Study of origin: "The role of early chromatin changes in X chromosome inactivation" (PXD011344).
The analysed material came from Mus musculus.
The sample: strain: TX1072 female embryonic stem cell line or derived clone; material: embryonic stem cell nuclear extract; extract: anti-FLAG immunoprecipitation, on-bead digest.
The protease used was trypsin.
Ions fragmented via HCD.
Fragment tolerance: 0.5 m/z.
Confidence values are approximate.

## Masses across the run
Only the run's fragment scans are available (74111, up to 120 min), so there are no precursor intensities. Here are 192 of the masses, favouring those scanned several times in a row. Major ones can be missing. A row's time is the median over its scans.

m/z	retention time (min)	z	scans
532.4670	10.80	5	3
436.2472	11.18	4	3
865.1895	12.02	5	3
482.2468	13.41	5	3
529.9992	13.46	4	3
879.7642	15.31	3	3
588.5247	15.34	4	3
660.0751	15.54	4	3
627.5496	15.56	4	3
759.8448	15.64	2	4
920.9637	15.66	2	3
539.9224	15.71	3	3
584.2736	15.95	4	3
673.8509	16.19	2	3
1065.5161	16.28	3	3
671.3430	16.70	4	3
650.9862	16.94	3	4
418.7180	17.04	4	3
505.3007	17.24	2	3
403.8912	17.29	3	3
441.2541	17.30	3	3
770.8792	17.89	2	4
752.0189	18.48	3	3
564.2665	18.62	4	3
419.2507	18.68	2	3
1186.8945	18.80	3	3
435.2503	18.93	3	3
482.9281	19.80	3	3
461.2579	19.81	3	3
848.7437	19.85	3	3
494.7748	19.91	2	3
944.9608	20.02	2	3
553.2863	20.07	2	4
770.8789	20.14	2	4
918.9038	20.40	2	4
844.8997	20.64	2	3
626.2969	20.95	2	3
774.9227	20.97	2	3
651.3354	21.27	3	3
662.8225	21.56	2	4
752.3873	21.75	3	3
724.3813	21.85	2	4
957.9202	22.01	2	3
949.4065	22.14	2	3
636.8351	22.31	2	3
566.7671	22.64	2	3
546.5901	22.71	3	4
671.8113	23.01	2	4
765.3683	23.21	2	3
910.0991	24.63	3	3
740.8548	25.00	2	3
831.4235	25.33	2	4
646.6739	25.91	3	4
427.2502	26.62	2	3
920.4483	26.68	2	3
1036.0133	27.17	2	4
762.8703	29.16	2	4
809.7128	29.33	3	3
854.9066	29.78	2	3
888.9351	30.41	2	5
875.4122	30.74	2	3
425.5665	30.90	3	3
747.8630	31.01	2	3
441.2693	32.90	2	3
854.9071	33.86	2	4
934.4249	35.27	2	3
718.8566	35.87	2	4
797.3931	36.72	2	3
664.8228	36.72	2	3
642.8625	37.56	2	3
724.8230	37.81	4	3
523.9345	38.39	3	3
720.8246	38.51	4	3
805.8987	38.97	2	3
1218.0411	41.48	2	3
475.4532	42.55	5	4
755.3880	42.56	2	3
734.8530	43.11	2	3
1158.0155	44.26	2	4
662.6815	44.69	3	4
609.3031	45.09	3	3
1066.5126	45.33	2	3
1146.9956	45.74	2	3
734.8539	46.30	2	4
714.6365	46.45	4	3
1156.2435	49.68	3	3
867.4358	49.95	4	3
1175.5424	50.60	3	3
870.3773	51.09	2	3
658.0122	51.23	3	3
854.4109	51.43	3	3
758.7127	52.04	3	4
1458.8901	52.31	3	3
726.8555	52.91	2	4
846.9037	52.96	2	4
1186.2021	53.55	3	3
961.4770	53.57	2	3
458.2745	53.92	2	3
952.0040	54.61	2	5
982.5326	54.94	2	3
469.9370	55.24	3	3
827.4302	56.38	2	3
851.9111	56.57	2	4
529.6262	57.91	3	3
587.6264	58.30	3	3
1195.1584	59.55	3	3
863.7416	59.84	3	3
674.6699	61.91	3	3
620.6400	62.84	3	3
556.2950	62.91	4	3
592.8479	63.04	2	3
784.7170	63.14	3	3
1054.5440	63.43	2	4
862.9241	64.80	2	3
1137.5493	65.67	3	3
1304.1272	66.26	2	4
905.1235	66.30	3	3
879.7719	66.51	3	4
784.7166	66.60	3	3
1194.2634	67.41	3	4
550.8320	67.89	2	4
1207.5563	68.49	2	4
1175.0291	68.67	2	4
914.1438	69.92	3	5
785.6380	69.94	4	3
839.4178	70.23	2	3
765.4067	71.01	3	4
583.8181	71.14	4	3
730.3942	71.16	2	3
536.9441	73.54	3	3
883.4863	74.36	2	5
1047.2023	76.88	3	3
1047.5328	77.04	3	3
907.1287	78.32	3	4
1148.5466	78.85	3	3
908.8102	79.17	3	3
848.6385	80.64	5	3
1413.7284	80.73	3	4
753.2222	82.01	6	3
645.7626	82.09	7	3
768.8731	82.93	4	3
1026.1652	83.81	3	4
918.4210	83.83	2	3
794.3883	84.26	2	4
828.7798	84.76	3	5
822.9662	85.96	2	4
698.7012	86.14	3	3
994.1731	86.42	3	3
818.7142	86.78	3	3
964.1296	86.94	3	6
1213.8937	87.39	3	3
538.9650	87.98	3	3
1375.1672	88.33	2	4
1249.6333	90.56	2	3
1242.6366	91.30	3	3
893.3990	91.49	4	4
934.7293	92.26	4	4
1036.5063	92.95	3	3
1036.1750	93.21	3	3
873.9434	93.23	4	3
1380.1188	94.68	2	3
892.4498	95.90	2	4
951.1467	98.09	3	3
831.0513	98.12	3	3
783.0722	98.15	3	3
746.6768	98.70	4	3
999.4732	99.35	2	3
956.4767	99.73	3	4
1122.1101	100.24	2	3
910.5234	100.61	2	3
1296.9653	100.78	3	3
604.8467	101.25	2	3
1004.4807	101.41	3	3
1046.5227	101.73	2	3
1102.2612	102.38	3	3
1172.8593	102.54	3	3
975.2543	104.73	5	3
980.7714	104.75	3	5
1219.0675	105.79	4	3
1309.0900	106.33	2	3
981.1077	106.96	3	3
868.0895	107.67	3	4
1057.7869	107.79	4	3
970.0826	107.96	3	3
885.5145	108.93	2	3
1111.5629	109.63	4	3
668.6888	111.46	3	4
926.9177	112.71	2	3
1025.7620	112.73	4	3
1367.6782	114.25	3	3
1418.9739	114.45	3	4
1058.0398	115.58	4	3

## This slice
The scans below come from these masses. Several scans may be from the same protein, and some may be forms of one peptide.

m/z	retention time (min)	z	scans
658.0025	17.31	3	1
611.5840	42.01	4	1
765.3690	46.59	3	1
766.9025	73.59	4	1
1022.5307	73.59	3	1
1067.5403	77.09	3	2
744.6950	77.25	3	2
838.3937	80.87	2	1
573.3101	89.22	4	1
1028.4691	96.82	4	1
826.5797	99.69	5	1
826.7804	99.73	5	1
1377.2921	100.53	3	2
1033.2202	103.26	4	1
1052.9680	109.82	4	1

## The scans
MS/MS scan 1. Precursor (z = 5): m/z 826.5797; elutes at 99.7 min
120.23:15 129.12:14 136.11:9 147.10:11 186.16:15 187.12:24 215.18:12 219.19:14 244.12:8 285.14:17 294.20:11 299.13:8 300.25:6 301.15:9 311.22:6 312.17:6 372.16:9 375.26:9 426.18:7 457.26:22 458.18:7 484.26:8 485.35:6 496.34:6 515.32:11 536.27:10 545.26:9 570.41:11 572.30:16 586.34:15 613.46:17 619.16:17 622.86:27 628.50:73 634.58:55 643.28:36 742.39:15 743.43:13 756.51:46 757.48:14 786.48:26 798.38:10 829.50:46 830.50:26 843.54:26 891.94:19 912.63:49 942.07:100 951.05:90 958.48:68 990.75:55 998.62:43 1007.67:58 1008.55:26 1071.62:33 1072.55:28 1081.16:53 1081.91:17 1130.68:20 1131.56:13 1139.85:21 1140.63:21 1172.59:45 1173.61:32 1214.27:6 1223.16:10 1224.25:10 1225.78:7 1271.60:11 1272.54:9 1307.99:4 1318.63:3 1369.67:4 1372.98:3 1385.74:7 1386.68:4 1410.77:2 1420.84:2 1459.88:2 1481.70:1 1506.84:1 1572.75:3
Labelled peaks:
120.23	Imm-F
129.12	y1-H2O
136.11	Imm-Y
147.10	y1
244.12	b2
294.20	y2
301.15	b3
457.26	y3
458.18	y3 iso1
536.27	y9²⁺
572.30	y4
628.50	b11²⁺
643.28	y5
742.39	y6
786.48	b14²⁺ or y14²⁺
829.50	y7
830.50	y7 iso1
843.54	b15²⁺
951.05	b17²⁺
958.48	y8
998.62	b18-H2O²⁺
1007.67	b18²⁺
1071.62	y9
1072.55	y9 iso1
1081.16	b19²⁺
1130.68	b20²⁺
1172.59	y10
1173.61	y10 iso1
1271.60	y11
1272.54	y11 iso1
1307.99	b24²⁺
1369.67	b12
1372.98	b25²⁺
1385.74	y12
1386.68	y12 iso1
Interpretation: DQGSRHDSEQDNSDNNTIFVQGLGENVTIESVADYFK
Est. probability: 0.99

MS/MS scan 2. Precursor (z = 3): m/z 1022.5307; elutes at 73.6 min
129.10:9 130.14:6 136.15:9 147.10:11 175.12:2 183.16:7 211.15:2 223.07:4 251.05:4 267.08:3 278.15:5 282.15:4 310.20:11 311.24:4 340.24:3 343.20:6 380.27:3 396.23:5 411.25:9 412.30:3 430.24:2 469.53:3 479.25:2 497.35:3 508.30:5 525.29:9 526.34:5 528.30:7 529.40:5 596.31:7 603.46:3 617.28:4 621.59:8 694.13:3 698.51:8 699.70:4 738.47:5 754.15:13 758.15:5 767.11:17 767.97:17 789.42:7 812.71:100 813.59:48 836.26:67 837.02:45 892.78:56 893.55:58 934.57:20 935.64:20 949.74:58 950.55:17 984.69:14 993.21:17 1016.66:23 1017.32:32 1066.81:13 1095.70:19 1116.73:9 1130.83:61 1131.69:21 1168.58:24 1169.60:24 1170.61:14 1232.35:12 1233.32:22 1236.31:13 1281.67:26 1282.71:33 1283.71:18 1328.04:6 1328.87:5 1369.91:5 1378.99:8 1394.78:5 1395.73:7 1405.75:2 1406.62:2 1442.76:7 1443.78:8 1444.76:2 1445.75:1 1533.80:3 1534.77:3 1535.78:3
Labelled peaks:
129.10	a1 or y1-H2O
136.15	Imm-Y
147.10	y1
310.20	y2
343.20	b3
411.25	y3
412.30	y3 iso1
508.30	y4-NH3
525.29	y4
528.30	b5
596.31	y5
738.47	b7
754.15	b20³⁺
767.97	b13²⁺
789.42	y7-NH3
836.26	b14²⁺
892.78	b15²⁺
934.57	y9
949.74	b16²⁺
993.21	b17²⁺
1016.66	precursor-H2O³⁺
1066.81	b18²⁺
1130.83	b20²⁺
1168.58	y11
1281.67	y12
1378.99	b25²⁺
1394.78	y13
1405.75	b12
1406.62	b12 iso1
1534.77	b13
1535.78	b13 iso1
Interpretation: RGEGKPLEVFQ(deam)YEHILSFGAPLANTYK
Est. probability: 0.85
Close rivals: something else (0.15)

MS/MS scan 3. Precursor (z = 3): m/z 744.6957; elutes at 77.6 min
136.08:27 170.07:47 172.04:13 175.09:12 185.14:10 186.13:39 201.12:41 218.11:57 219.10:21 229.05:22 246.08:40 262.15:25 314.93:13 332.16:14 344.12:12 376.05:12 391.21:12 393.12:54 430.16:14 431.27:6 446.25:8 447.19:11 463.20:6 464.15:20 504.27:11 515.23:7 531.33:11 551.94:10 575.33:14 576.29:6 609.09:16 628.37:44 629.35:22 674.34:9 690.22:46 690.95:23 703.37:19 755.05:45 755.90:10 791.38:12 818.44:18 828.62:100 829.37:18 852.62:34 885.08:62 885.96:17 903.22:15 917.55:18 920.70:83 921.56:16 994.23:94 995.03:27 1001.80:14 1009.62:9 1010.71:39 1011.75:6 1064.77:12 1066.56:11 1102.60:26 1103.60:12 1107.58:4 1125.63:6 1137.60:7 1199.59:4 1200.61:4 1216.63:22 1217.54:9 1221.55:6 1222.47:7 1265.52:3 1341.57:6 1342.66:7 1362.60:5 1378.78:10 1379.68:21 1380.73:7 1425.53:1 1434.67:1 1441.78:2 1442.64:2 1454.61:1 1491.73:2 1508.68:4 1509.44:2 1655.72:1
Labelled peaks:
136.08	Imm-Y
175.09	y1
218.11	a2
229.05	b2-NH3
246.08	b2
262.15	y2
376.05	b3-NH3
391.21	y3
393.12	b3
446.25	b4-H2O
447.19	b4-NH3
464.15	b4
504.27	y4
551.94	y10²⁺
575.33	y5
576.29	y5 iso1
609.09	y11²⁺
690.22	y12²⁺
703.37	y6
755.05	y13²⁺
818.44	y7
828.62	y14²⁺
885.08	y15²⁺
917.55	y8
920.70	y16²⁺
994.23	y17²⁺
1102.60	y10
1103.60	y10 iso1
1199.59	y11-NH3
1200.61	y11-NH3 iso1
1216.63	y11
1217.54	y11 iso1
1362.60	y12-NH3
1379.68	y12
1380.73	y12 iso1
1508.68	y13
1655.72	y14
Interpretation: NMFALFEYNGQVDKAIESR
Est. probability: 0.99

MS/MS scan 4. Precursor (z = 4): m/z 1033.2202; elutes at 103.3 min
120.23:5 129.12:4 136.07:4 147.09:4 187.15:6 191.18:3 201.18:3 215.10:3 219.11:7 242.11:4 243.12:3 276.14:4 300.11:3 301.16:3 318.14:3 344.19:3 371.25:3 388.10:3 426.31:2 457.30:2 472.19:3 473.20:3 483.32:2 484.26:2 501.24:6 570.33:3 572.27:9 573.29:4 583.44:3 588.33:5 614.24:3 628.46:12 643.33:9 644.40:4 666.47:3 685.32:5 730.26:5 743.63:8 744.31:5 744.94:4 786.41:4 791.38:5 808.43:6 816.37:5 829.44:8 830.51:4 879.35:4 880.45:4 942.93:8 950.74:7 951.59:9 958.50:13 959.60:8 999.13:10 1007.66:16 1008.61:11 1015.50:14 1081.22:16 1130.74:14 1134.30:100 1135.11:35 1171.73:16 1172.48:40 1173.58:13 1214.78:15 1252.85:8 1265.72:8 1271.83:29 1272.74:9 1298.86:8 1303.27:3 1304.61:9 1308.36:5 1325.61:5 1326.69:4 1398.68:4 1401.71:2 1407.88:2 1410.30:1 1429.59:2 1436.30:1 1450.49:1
Labelled peaks:
120.23	Imm-F
129.12	y1-H2O
136.07	Imm-Y
147.09	y1
276.14	y2-H2O
388.10	b4
457.30	y3
572.27	y4
573.29	y4 iso1
628.46	b11²⁺
643.33	y5
644.40	y5 iso1
685.32	b12²⁺
829.44	y7
830.51	y7 iso1
958.50	y8
959.60	y8 iso1
1007.66	b18²⁺
1081.22	b19²⁺
1130.74	b20²⁺
1172.48	y10
1173.58	y10 iso1
1429.59	b26²⁺
Interpretation: DQGSRHDSEQDNSDNNTIFVQGLGENVTIESVADYFK picked at isotope +1
Est. probability: 0.40
Close rivals: DQGSRHDSEQDNSDN(deam)NTIFVQGLGENVTIESVADYFK (0.10); DQGSRHDSEQDNSDNN(deam)TIFVQGLGENVTIESVADYFK (0.10); DQGSRHDSEQDNSDNNTIFVQ(deam)GLGENVTIESVADYFK (0.10); something else (0.30)

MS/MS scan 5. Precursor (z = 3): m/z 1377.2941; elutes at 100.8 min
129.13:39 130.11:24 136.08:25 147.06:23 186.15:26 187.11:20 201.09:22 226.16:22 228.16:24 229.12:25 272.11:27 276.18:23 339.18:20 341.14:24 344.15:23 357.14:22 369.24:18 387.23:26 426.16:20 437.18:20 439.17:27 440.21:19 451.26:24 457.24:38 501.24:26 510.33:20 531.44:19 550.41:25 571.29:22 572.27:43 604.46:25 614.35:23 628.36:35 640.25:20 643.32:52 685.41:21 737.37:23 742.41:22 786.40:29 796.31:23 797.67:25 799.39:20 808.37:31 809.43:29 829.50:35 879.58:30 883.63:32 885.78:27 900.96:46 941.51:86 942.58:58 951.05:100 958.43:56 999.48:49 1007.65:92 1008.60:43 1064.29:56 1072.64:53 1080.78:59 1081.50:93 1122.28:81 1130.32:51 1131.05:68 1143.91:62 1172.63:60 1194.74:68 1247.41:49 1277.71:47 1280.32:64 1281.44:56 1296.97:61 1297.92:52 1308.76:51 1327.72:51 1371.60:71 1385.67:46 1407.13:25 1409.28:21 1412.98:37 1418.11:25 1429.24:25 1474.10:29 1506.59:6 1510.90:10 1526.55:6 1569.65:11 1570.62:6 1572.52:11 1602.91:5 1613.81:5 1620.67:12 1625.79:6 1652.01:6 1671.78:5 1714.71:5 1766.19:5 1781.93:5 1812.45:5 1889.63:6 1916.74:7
Labelled peaks:
129.13	y1-H2O
136.08	Imm-Y
147.06	y1
226.16	b2-H2O
229.12	y3²⁺
276.18	y2-H2O
341.14	b6²⁺
439.17	y3-H2O
457.24	y3
572.27	y4
628.36	b11²⁺
643.32	y5
685.41	b12²⁺
742.41	y6
786.40	b14²⁺ or y14²⁺
796.31	b7
829.50	y7
951.05	b17²⁺
958.43	y8
1007.65	b18²⁺
1080.78	b19²⁺
1130.32	b20²⁺ or b31³⁺
1172.63	y10
1194.74	b21²⁺
1385.67	y12
1781.93	b16-H2O
Interpretation: DQGSRHDSEQDNSDNNTIFVQGLGENVTIESVADYFK picked at isotope +1
Est. probability: 0.60
Close rivals: DQGSRHDSEQ(deam)DNSDNNTIFVQGLGENVTIESVADYFK (0.10); DQGSRHDSEQDN(deam)SDNNTIFVQGLGENVTIESVADYFK (0.05); DQGSRHDSEQDNSDNN(deam)TIFVQGLGENVTIESVADYFK (0.05); something else (0.20)

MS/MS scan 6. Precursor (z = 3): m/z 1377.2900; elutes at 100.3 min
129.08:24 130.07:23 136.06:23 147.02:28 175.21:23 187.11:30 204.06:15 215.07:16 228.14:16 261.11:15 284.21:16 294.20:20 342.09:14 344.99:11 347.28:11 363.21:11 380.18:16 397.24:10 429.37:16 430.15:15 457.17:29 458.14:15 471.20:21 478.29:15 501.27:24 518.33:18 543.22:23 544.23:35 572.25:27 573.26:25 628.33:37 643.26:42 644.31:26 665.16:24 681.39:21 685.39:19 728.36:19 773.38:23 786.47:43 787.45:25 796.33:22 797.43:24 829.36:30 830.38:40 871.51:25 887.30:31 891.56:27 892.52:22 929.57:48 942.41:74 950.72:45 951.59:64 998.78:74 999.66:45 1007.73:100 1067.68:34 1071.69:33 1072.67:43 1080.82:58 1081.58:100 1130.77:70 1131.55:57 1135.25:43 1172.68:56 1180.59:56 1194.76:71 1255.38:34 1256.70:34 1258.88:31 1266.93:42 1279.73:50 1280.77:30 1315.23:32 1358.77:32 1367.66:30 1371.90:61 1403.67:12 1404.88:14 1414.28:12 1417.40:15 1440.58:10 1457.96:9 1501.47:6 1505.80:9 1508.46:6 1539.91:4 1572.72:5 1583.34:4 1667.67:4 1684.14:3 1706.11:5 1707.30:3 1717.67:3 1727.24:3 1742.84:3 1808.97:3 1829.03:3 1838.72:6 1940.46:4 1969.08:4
Labelled peaks:
129.08	y1-H2O
136.06	Imm-Y
147.02	y1
294.20	y2
457.17	y3
544.23	b5
572.25	y4
628.33	b11²⁺
643.26	y5
681.39	b6
685.39	b12²⁺
786.47	b14²⁺
796.33	b7
829.36	y7
950.72	b17²⁺
1007.73	b18²⁺
1071.69	y9
1080.82	b19²⁺
1130.77	b20²⁺
1172.68	y10
1194.76	b21²⁺
1255.38	b11
1279.73	b23²⁺ or b35³⁺
1572.72	y14
1742.84	y16
Interpretation: DQGSRHDSEQDNSDNNTIFVQGLGEN(deam)VTIESVADYFK
Est. probability: 0.30
Close rivals: DQGSRHDSEQDN(deam)SDNNTIFVQGLGENVTIESVADYFK (0.20); DQGSRHDSEQDNSDN(deam)NTIFVQGLGENVTIESVADYFK (0.15); DQGSRHDSEQDNSDNN(deam)TIFVQGLGENVTIESVADYFK (0.10); something else (0.25)
These differ only in where the modification sits.

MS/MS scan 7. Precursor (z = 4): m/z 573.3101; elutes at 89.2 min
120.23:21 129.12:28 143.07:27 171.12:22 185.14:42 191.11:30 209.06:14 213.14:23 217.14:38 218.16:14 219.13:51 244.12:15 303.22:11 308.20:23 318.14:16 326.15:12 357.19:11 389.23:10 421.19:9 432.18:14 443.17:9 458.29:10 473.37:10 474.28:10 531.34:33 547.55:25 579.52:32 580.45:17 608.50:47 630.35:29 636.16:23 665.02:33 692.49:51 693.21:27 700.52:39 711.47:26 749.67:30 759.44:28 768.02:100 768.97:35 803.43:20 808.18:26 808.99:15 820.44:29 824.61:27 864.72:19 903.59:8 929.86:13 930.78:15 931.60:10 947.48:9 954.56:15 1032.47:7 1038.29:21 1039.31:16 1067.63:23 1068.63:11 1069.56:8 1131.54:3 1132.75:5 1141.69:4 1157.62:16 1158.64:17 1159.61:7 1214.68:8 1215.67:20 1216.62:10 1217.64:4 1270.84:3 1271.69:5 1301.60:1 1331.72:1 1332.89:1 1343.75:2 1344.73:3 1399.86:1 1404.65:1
Labelled peaks:
120.23	Imm-F
129.12	y1-H2O
185.14	a2
213.14	b2
218.16	y2
357.19	b6²⁺
421.19	b7²⁺
432.18	y4
531.34	y5
630.35	y6
759.44	y7
929.86	b16²⁺
947.48	y9
954.56	b8
1067.63	b9
1068.63	b9 iso1
1214.68	b10
1343.75	b11
Interpretation: IVVDERELLFETSEVVDVAK
Est. probability: 0.99

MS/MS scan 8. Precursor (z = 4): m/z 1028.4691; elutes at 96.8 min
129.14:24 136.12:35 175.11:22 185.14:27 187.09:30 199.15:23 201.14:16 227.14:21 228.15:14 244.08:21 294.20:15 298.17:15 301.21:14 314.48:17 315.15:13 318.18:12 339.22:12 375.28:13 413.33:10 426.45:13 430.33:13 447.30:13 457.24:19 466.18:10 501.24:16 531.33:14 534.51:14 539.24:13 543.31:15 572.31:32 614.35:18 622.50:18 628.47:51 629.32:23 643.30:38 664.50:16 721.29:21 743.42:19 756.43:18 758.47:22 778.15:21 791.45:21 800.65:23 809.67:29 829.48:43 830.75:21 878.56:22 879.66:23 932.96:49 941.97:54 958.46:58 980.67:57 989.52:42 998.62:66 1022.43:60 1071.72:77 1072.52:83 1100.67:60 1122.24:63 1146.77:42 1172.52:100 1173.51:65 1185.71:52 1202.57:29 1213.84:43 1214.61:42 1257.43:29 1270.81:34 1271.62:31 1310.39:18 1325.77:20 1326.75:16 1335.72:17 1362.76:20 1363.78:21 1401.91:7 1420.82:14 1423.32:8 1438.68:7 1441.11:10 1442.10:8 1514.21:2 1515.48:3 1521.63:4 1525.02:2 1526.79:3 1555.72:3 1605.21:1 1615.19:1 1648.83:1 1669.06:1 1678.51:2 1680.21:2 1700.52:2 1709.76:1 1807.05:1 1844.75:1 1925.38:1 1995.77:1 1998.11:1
Labelled peaks: no ion series assigned
Interpretation: no confident match

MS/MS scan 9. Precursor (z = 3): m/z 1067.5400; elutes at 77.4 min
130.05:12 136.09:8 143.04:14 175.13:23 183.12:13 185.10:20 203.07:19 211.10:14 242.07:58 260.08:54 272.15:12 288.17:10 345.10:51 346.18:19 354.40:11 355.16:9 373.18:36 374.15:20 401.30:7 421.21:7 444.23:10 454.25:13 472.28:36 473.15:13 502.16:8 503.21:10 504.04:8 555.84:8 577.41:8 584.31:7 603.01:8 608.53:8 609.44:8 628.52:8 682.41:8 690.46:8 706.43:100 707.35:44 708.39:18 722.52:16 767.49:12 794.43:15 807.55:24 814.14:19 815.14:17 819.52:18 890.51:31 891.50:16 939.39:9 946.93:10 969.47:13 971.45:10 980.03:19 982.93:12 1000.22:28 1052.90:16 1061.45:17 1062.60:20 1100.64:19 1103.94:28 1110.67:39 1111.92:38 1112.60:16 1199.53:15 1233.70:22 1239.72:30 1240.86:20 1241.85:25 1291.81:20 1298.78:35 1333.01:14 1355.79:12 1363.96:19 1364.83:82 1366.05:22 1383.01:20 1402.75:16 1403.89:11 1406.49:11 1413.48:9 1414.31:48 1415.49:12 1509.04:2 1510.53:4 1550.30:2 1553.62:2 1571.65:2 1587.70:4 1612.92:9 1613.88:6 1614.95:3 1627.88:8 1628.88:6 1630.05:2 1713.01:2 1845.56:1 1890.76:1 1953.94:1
Labelled peaks: no ion series assigned
Interpretation: not identified

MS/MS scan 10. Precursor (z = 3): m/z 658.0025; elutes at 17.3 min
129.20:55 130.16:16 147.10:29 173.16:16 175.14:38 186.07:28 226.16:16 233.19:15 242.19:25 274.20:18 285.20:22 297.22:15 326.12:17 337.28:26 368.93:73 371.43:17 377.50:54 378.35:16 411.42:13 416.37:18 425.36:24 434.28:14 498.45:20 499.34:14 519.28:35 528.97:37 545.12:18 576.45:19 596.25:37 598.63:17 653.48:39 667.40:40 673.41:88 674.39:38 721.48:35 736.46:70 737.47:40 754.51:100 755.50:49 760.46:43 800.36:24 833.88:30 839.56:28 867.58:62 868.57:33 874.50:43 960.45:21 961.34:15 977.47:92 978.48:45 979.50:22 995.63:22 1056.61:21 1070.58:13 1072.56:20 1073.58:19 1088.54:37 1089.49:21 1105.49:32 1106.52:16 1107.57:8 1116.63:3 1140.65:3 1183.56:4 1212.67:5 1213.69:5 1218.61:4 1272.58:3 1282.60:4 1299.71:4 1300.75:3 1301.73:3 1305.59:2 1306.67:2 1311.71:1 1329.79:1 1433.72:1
Labelled peaks:
129.20	y1-H2O
147.10	y1
285.20	b2
337.28	y6²⁺
434.28	b8²⁺
498.45	b9²⁺
576.45	y5
653.48	y12²⁺
667.40	b6
673.41	y6
674.39	y6 iso1
736.46	b7-H2O
737.47	b7-H2O iso1
754.51	b7
755.50	b7 iso1
760.46	y7
839.56	a8
867.58	b8
868.57	b8 iso1
874.50	y8
960.45	y9-NH3
961.34	y9-NH3 iso1
977.47	y9
978.48	y9 iso1
995.63	b9
1105.49	y10
1106.52	y10 iso1
1212.67	b11
1218.61	y11
1282.60	b12-NH3
1299.71	b12
1300.75	b12 iso1
1305.59	y12
1306.67	y12 iso1
Interpretation: QRPLTASLQCNSPAQTEK
Est. probability: 0.98

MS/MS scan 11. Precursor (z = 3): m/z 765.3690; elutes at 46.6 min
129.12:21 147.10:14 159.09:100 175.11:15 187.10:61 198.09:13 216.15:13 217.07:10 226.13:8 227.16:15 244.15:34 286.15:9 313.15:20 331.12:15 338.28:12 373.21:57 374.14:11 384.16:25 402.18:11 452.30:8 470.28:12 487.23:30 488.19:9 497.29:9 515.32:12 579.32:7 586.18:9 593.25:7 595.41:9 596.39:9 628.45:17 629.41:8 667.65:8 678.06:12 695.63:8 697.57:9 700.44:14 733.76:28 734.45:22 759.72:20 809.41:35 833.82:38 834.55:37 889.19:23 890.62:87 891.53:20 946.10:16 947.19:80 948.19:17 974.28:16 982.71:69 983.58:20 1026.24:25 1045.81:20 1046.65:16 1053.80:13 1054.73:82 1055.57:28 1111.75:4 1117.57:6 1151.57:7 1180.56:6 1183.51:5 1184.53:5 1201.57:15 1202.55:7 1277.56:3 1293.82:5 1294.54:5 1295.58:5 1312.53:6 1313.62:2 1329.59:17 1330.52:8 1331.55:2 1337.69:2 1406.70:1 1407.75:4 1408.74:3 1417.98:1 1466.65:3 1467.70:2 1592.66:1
Labelled peaks:
129.12	y1-H2O
147.10	y1
159.09	a2
187.10	b2
216.15	a3
226.13	b3-H2O
244.15	b3
313.15	b4-H2O
331.12	b4
373.21	y3
374.14	y3 iso1
384.16	b5-H2O
402.18	b5
470.28	y4-NH3
487.23	y4
488.19	y4 iso1
497.29	b6-H2O
515.32	b6
628.45	b7
629.41	b7 iso1
700.44	y6
733.76	y12²⁺ or b14²⁺
759.72	precursor-H2O³⁺
833.82	y14²⁺
890.62	y15²⁺
947.19	y16²⁺
982.71	y17²⁺
1026.24	y18²⁺
1054.73	y19²⁺
1183.51	y10-H2O
1184.53	y10-NH3
1201.57	y10
1202.55	y10 iso1
1312.53	y11-NH3
1313.62	y11-NH3 iso1
1329.59	y11
1330.52	y11 iso1
1337.69	b13
1466.65	y12
1467.70	y12 iso1
Interpretation: DAGSALLSLHQEDQENVNPEK
Est. probability: 0.99

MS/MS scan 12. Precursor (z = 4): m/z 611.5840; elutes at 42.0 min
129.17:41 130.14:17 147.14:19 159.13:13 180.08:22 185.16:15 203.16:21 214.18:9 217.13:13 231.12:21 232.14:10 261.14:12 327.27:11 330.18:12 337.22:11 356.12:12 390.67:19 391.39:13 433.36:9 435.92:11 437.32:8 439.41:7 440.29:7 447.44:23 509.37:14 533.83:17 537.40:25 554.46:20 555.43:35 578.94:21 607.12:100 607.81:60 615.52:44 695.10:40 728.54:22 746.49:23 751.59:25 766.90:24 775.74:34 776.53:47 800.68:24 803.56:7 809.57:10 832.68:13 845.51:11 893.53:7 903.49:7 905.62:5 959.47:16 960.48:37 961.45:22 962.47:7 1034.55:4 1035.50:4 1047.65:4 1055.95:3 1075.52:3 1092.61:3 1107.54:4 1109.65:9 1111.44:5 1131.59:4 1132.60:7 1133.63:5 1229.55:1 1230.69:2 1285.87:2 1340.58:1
Labelled peaks:
129.17	a1 or y1-H2O
147.14	y1
159.13	Imm-W
327.27	b3
390.67	b7²⁺
447.44	b8²⁺
509.37	a5
533.83	b14³⁺
537.40	b5
555.43	y15³⁺
607.12	precursor-H2O⁴⁺
728.54	y7-H2O
746.49	y7
766.90	y14-H2O²⁺ or b21³⁺
775.74	y14²⁺
832.68	y15²⁺
845.51	y8
893.53	b8
1055.95	b20²⁺
1111.44	y10
1340.58	y12
Interpretation: RVAPLKDLPINDEHVTAGPSWK
Est. probability: 0.90

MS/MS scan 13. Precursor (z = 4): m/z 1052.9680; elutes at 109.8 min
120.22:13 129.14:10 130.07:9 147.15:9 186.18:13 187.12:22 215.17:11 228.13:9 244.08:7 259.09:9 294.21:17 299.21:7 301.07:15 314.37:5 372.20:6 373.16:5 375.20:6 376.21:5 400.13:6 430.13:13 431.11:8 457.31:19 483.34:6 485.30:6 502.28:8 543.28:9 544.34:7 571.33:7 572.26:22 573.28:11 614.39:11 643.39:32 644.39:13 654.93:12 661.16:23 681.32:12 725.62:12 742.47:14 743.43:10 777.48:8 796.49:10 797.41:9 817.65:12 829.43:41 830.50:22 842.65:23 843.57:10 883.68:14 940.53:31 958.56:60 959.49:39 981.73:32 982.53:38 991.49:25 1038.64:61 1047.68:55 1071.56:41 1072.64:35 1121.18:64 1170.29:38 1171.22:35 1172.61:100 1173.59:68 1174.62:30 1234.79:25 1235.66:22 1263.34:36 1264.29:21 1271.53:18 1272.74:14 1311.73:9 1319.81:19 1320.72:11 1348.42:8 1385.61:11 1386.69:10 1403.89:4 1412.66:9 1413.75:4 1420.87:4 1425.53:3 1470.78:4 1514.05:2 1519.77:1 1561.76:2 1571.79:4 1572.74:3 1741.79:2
Labelled peaks:
120.22	Imm-F
129.14	y1-H2O
147.15	y1
244.08	b2
294.21	y2
301.07	b3
457.31	y3
572.26	y4
573.28	y4 iso1
643.39	y5
644.39	y5 iso1
681.32	b6
725.62	b12²⁺
742.47	y6
777.48	b14-H3PO4²⁺
796.49	b7
829.43	y7
830.50	y7 iso1
940.53	b16²⁺
958.56	y8
959.49	y8 iso1
1038.64	b18-H2O²⁺
1047.68	b18²⁺
1071.56	y9
1072.64	y9 iso1
1121.18	b19²⁺
1170.29	b20²⁺
1172.61	y10
1173.59	y10 iso1
1234.79	b21²⁺
1263.34	b22²⁺
1271.53	y11
1319.81	b23²⁺
1348.42	b24²⁺
1385.61	y12
1386.69	y12 iso1
1412.66	b25²⁺
1420.87	b26-H3PO4²⁺
1571.79	y14
1572.74	y14 iso1
1741.79	y16
Interpretation: DQGSRHDS(ph)EQDNSDNNTIFVQGLGENVTIESVADYFK
Est. probability: 0.40
Close rivals: DQGSRHDSEQDNS(ph)DNNTIFVQGLGENVTIESVADYFK (0.30); DQGSRHDSEQDNSDNNT(ph)IFVQGLGENVTIESVADYFK (0.25)
These differ only in where the modification sits.

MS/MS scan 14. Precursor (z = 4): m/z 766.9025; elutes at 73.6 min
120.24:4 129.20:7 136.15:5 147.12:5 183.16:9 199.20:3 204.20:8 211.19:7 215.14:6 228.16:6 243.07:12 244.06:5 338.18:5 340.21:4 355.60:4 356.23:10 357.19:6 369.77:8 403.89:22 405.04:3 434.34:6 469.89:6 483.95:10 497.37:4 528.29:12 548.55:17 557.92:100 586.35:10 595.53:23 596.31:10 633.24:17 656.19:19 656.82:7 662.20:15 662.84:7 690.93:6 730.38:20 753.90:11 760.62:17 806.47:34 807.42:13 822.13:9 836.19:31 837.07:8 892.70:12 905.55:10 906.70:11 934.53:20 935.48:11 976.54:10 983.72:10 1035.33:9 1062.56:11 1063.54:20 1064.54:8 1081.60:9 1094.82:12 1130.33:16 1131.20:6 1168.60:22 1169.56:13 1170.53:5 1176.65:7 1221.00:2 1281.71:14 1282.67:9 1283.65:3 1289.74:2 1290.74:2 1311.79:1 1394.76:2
Compared with scan 2, this peptide measures about 0.99 Da lighter. The peaks in common include scan 2's b15²⁺, b20³⁺, y1, y5, y9, y11, y12 and y13.
Labelled peaks:
120.24	Imm-F
136.15	Imm-Y
147.12	y1
369.77	b7²⁺
403.89	y7²⁺
434.34	b8²⁺
483.95	b9²⁺
528.29	b5
595.53	b15³⁺
596.31	y5
633.24	b16³⁺
662.20	b17³⁺
730.38	b19³⁺
753.90	b20³⁺
806.47	y7
807.42	y7 iso1
822.13	y15-H2O²⁺
836.19	b14²⁺
892.70	b15²⁺
934.53	y9
935.48	y9 iso1
976.54	y17²⁺
983.72	b17-H2O²⁺
1063.54	y10-H2O
1081.60	y10
1094.82	b19²⁺
1130.33	b20²⁺
1168.60	y11
1169.56	y11 iso1
1281.71	y12
1282.67	y12 iso1
1394.76	y13
Interpretation: RGEGKPLEVFQYEHILSFGAPLANTYK
Est. probability: 0.99

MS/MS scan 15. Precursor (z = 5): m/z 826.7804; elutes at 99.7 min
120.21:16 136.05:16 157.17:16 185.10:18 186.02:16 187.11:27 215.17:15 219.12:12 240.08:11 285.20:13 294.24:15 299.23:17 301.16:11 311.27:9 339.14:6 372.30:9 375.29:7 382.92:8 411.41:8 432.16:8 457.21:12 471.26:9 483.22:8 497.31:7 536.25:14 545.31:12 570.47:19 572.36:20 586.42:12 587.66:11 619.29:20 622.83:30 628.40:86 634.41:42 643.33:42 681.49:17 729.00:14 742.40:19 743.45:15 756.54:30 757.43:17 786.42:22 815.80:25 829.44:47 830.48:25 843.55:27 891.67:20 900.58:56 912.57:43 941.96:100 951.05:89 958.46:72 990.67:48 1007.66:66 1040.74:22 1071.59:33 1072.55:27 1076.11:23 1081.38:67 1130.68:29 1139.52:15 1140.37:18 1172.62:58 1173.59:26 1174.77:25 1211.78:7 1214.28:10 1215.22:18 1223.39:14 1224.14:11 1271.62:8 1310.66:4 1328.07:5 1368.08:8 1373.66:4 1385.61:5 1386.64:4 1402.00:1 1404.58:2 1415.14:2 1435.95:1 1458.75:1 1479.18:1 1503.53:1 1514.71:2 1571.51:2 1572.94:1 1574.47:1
Labelled peaks:
120.21	Imm-F
136.05	Imm-Y
294.24	y2
301.16	b3
457.21	y3
536.25	y9²⁺
572.36	y4
628.40	b11²⁺
643.33	y5
729.00	b13²⁺
742.40	y6
786.42	b14²⁺ or y14²⁺
815.80	b22³⁺
829.44	y7
830.48	y7 iso1
843.55	b15²⁺
900.58	b16²⁺
951.05	b17²⁺
958.46	y8
1007.66	b18²⁺
1071.59	y9
1072.55	y9 iso1
1081.38	b19²⁺
1130.68	b20²⁺
1140.37	b10
1172.62	y10
1173.59	y10 iso1
1271.62	y11
1328.07	y24-H2O²⁺
1385.61	y12
1386.64	y12 iso1
1514.71	y13
Interpretation: DQGSRHDSEQDNSDNNTIFVQGLGENVTIESVADYFK picked at isotope +1
Est. probability: 0.95

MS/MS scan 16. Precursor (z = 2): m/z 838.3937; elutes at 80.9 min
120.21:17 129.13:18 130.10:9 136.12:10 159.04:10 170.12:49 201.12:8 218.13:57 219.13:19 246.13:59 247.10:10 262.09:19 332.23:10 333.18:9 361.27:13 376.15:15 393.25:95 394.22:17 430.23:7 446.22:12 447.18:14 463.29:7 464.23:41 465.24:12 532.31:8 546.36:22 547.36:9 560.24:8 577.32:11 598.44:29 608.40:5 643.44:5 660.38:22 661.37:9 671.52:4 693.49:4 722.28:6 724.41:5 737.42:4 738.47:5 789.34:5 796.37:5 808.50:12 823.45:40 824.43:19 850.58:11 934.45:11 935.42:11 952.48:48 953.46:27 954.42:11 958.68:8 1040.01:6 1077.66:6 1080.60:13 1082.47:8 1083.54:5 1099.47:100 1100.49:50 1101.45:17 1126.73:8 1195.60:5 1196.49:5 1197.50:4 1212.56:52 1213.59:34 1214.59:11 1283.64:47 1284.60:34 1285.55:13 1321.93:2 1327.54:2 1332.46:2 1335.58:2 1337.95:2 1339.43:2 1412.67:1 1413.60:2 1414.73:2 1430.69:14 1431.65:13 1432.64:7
Against scan 3, the neutral mass is about 556.29 Da lighter. Shared peaks include that scan's b2, b3 and b4. Moved by the same mass: that scan's y7 to 262.09 (y2 here), y8 to 361.27 (y3 here), y10 to 546.36 (y5 here), y11 to 660.38 (y6 here), y12 to 823.45 (y7 here).
Labelled peaks:
120.21	Imm-F
129.13	y1-H2O
136.12	Imm-Y
218.13	a2
246.13	b2
262.09	y2
361.27	y3
376.15	b3-NH3
393.25	b3
394.22	b3 iso1
446.22	b4-H2O
447.18	b4-NH3
464.23	b4
465.24	b4 iso1
546.36	y5
547.36	y5 iso1
560.24	b5-NH3
577.32	b5
643.44	y6-NH3
660.38	y6
661.37	y6 iso1
724.41	b6
823.45	y7
824.43	y7 iso1
934.45	y8-H2O
935.42	y8-NH3
952.48	y8
953.46	y8 iso1
1082.47	y9-NH3
1083.54	y9-NH3 iso1
1099.47	y9
1100.49	y9 iso1
1195.60	y10-NH3
1212.56	y10
1213.59	y10 iso1
1283.64	y11
1284.60	y11 iso1
1412.67	y12-H2O
1414.73	b12
1430.69	y12
1431.65	y12 iso1
Interpretation: NMFALFEYNGQVDK
Est. probability: 0.99

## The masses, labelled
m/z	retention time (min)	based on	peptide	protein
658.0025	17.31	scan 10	QRPLTASLQCNSPAQTEK	Cggbp1
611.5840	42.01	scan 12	RVAPLKDLPINDEHVTAGPSWK	Ccna2
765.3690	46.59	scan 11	DAGSALLSLHQEDQENVNPEK	Ccna2
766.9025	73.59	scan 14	RGEGKPLEVFQYEHILSFGAPLANTYK	Myo10
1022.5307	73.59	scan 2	RGEGKPLEVFQ(deam)YEHILSFGAPLANTYK	Myo10
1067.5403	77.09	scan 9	not assigned	-
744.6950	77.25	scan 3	NMFALFEYNGQVDKAIESR	Myo10
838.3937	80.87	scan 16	NMFALFEYNGQVDK	Myo10
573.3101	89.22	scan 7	IVVDERELLFETSEVVDVAK	Myo10
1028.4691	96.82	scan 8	not assigned	-
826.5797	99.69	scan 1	DQGSRHDSEQDNSDNNTIFVQGLGENVTIESVADYFK	Fus
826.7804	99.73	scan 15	DQGSRHDSEQDNSDNNTIFVQGLGENVTIESVADYFK picked at isotope +1	Fus
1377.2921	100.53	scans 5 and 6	DQGSRHDSEQDNSDNNTIFVQGLGENVTIESVADYFK picked at isotope +1 (modification uncertain)	Fus
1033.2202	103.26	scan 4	DQGSRHDSEQDNSDNNTIFVQGLGENVTIESVADYFK picked at isotope +1 (only a guess)	Fus, if the peptide is right
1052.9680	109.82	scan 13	DQGSRHDS(ph)EQDNSDNNTIFVQGLGENVTIESVADYFK (site uncertain)	Fus

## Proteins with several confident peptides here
- Scans 2, 3, 7, 14 and 16: 4 peptides of Unconventional myosin-X (Myo10, F8VQB6). These scans cover residues 1744-1762 and 1989-2035 of its 2062 residues.
- Scans 11 and 12: 2 peptides of Cyclin-A2 (Ccna2, P51943). These scans cover residues 11-31 and 62-83 of its 422 residues.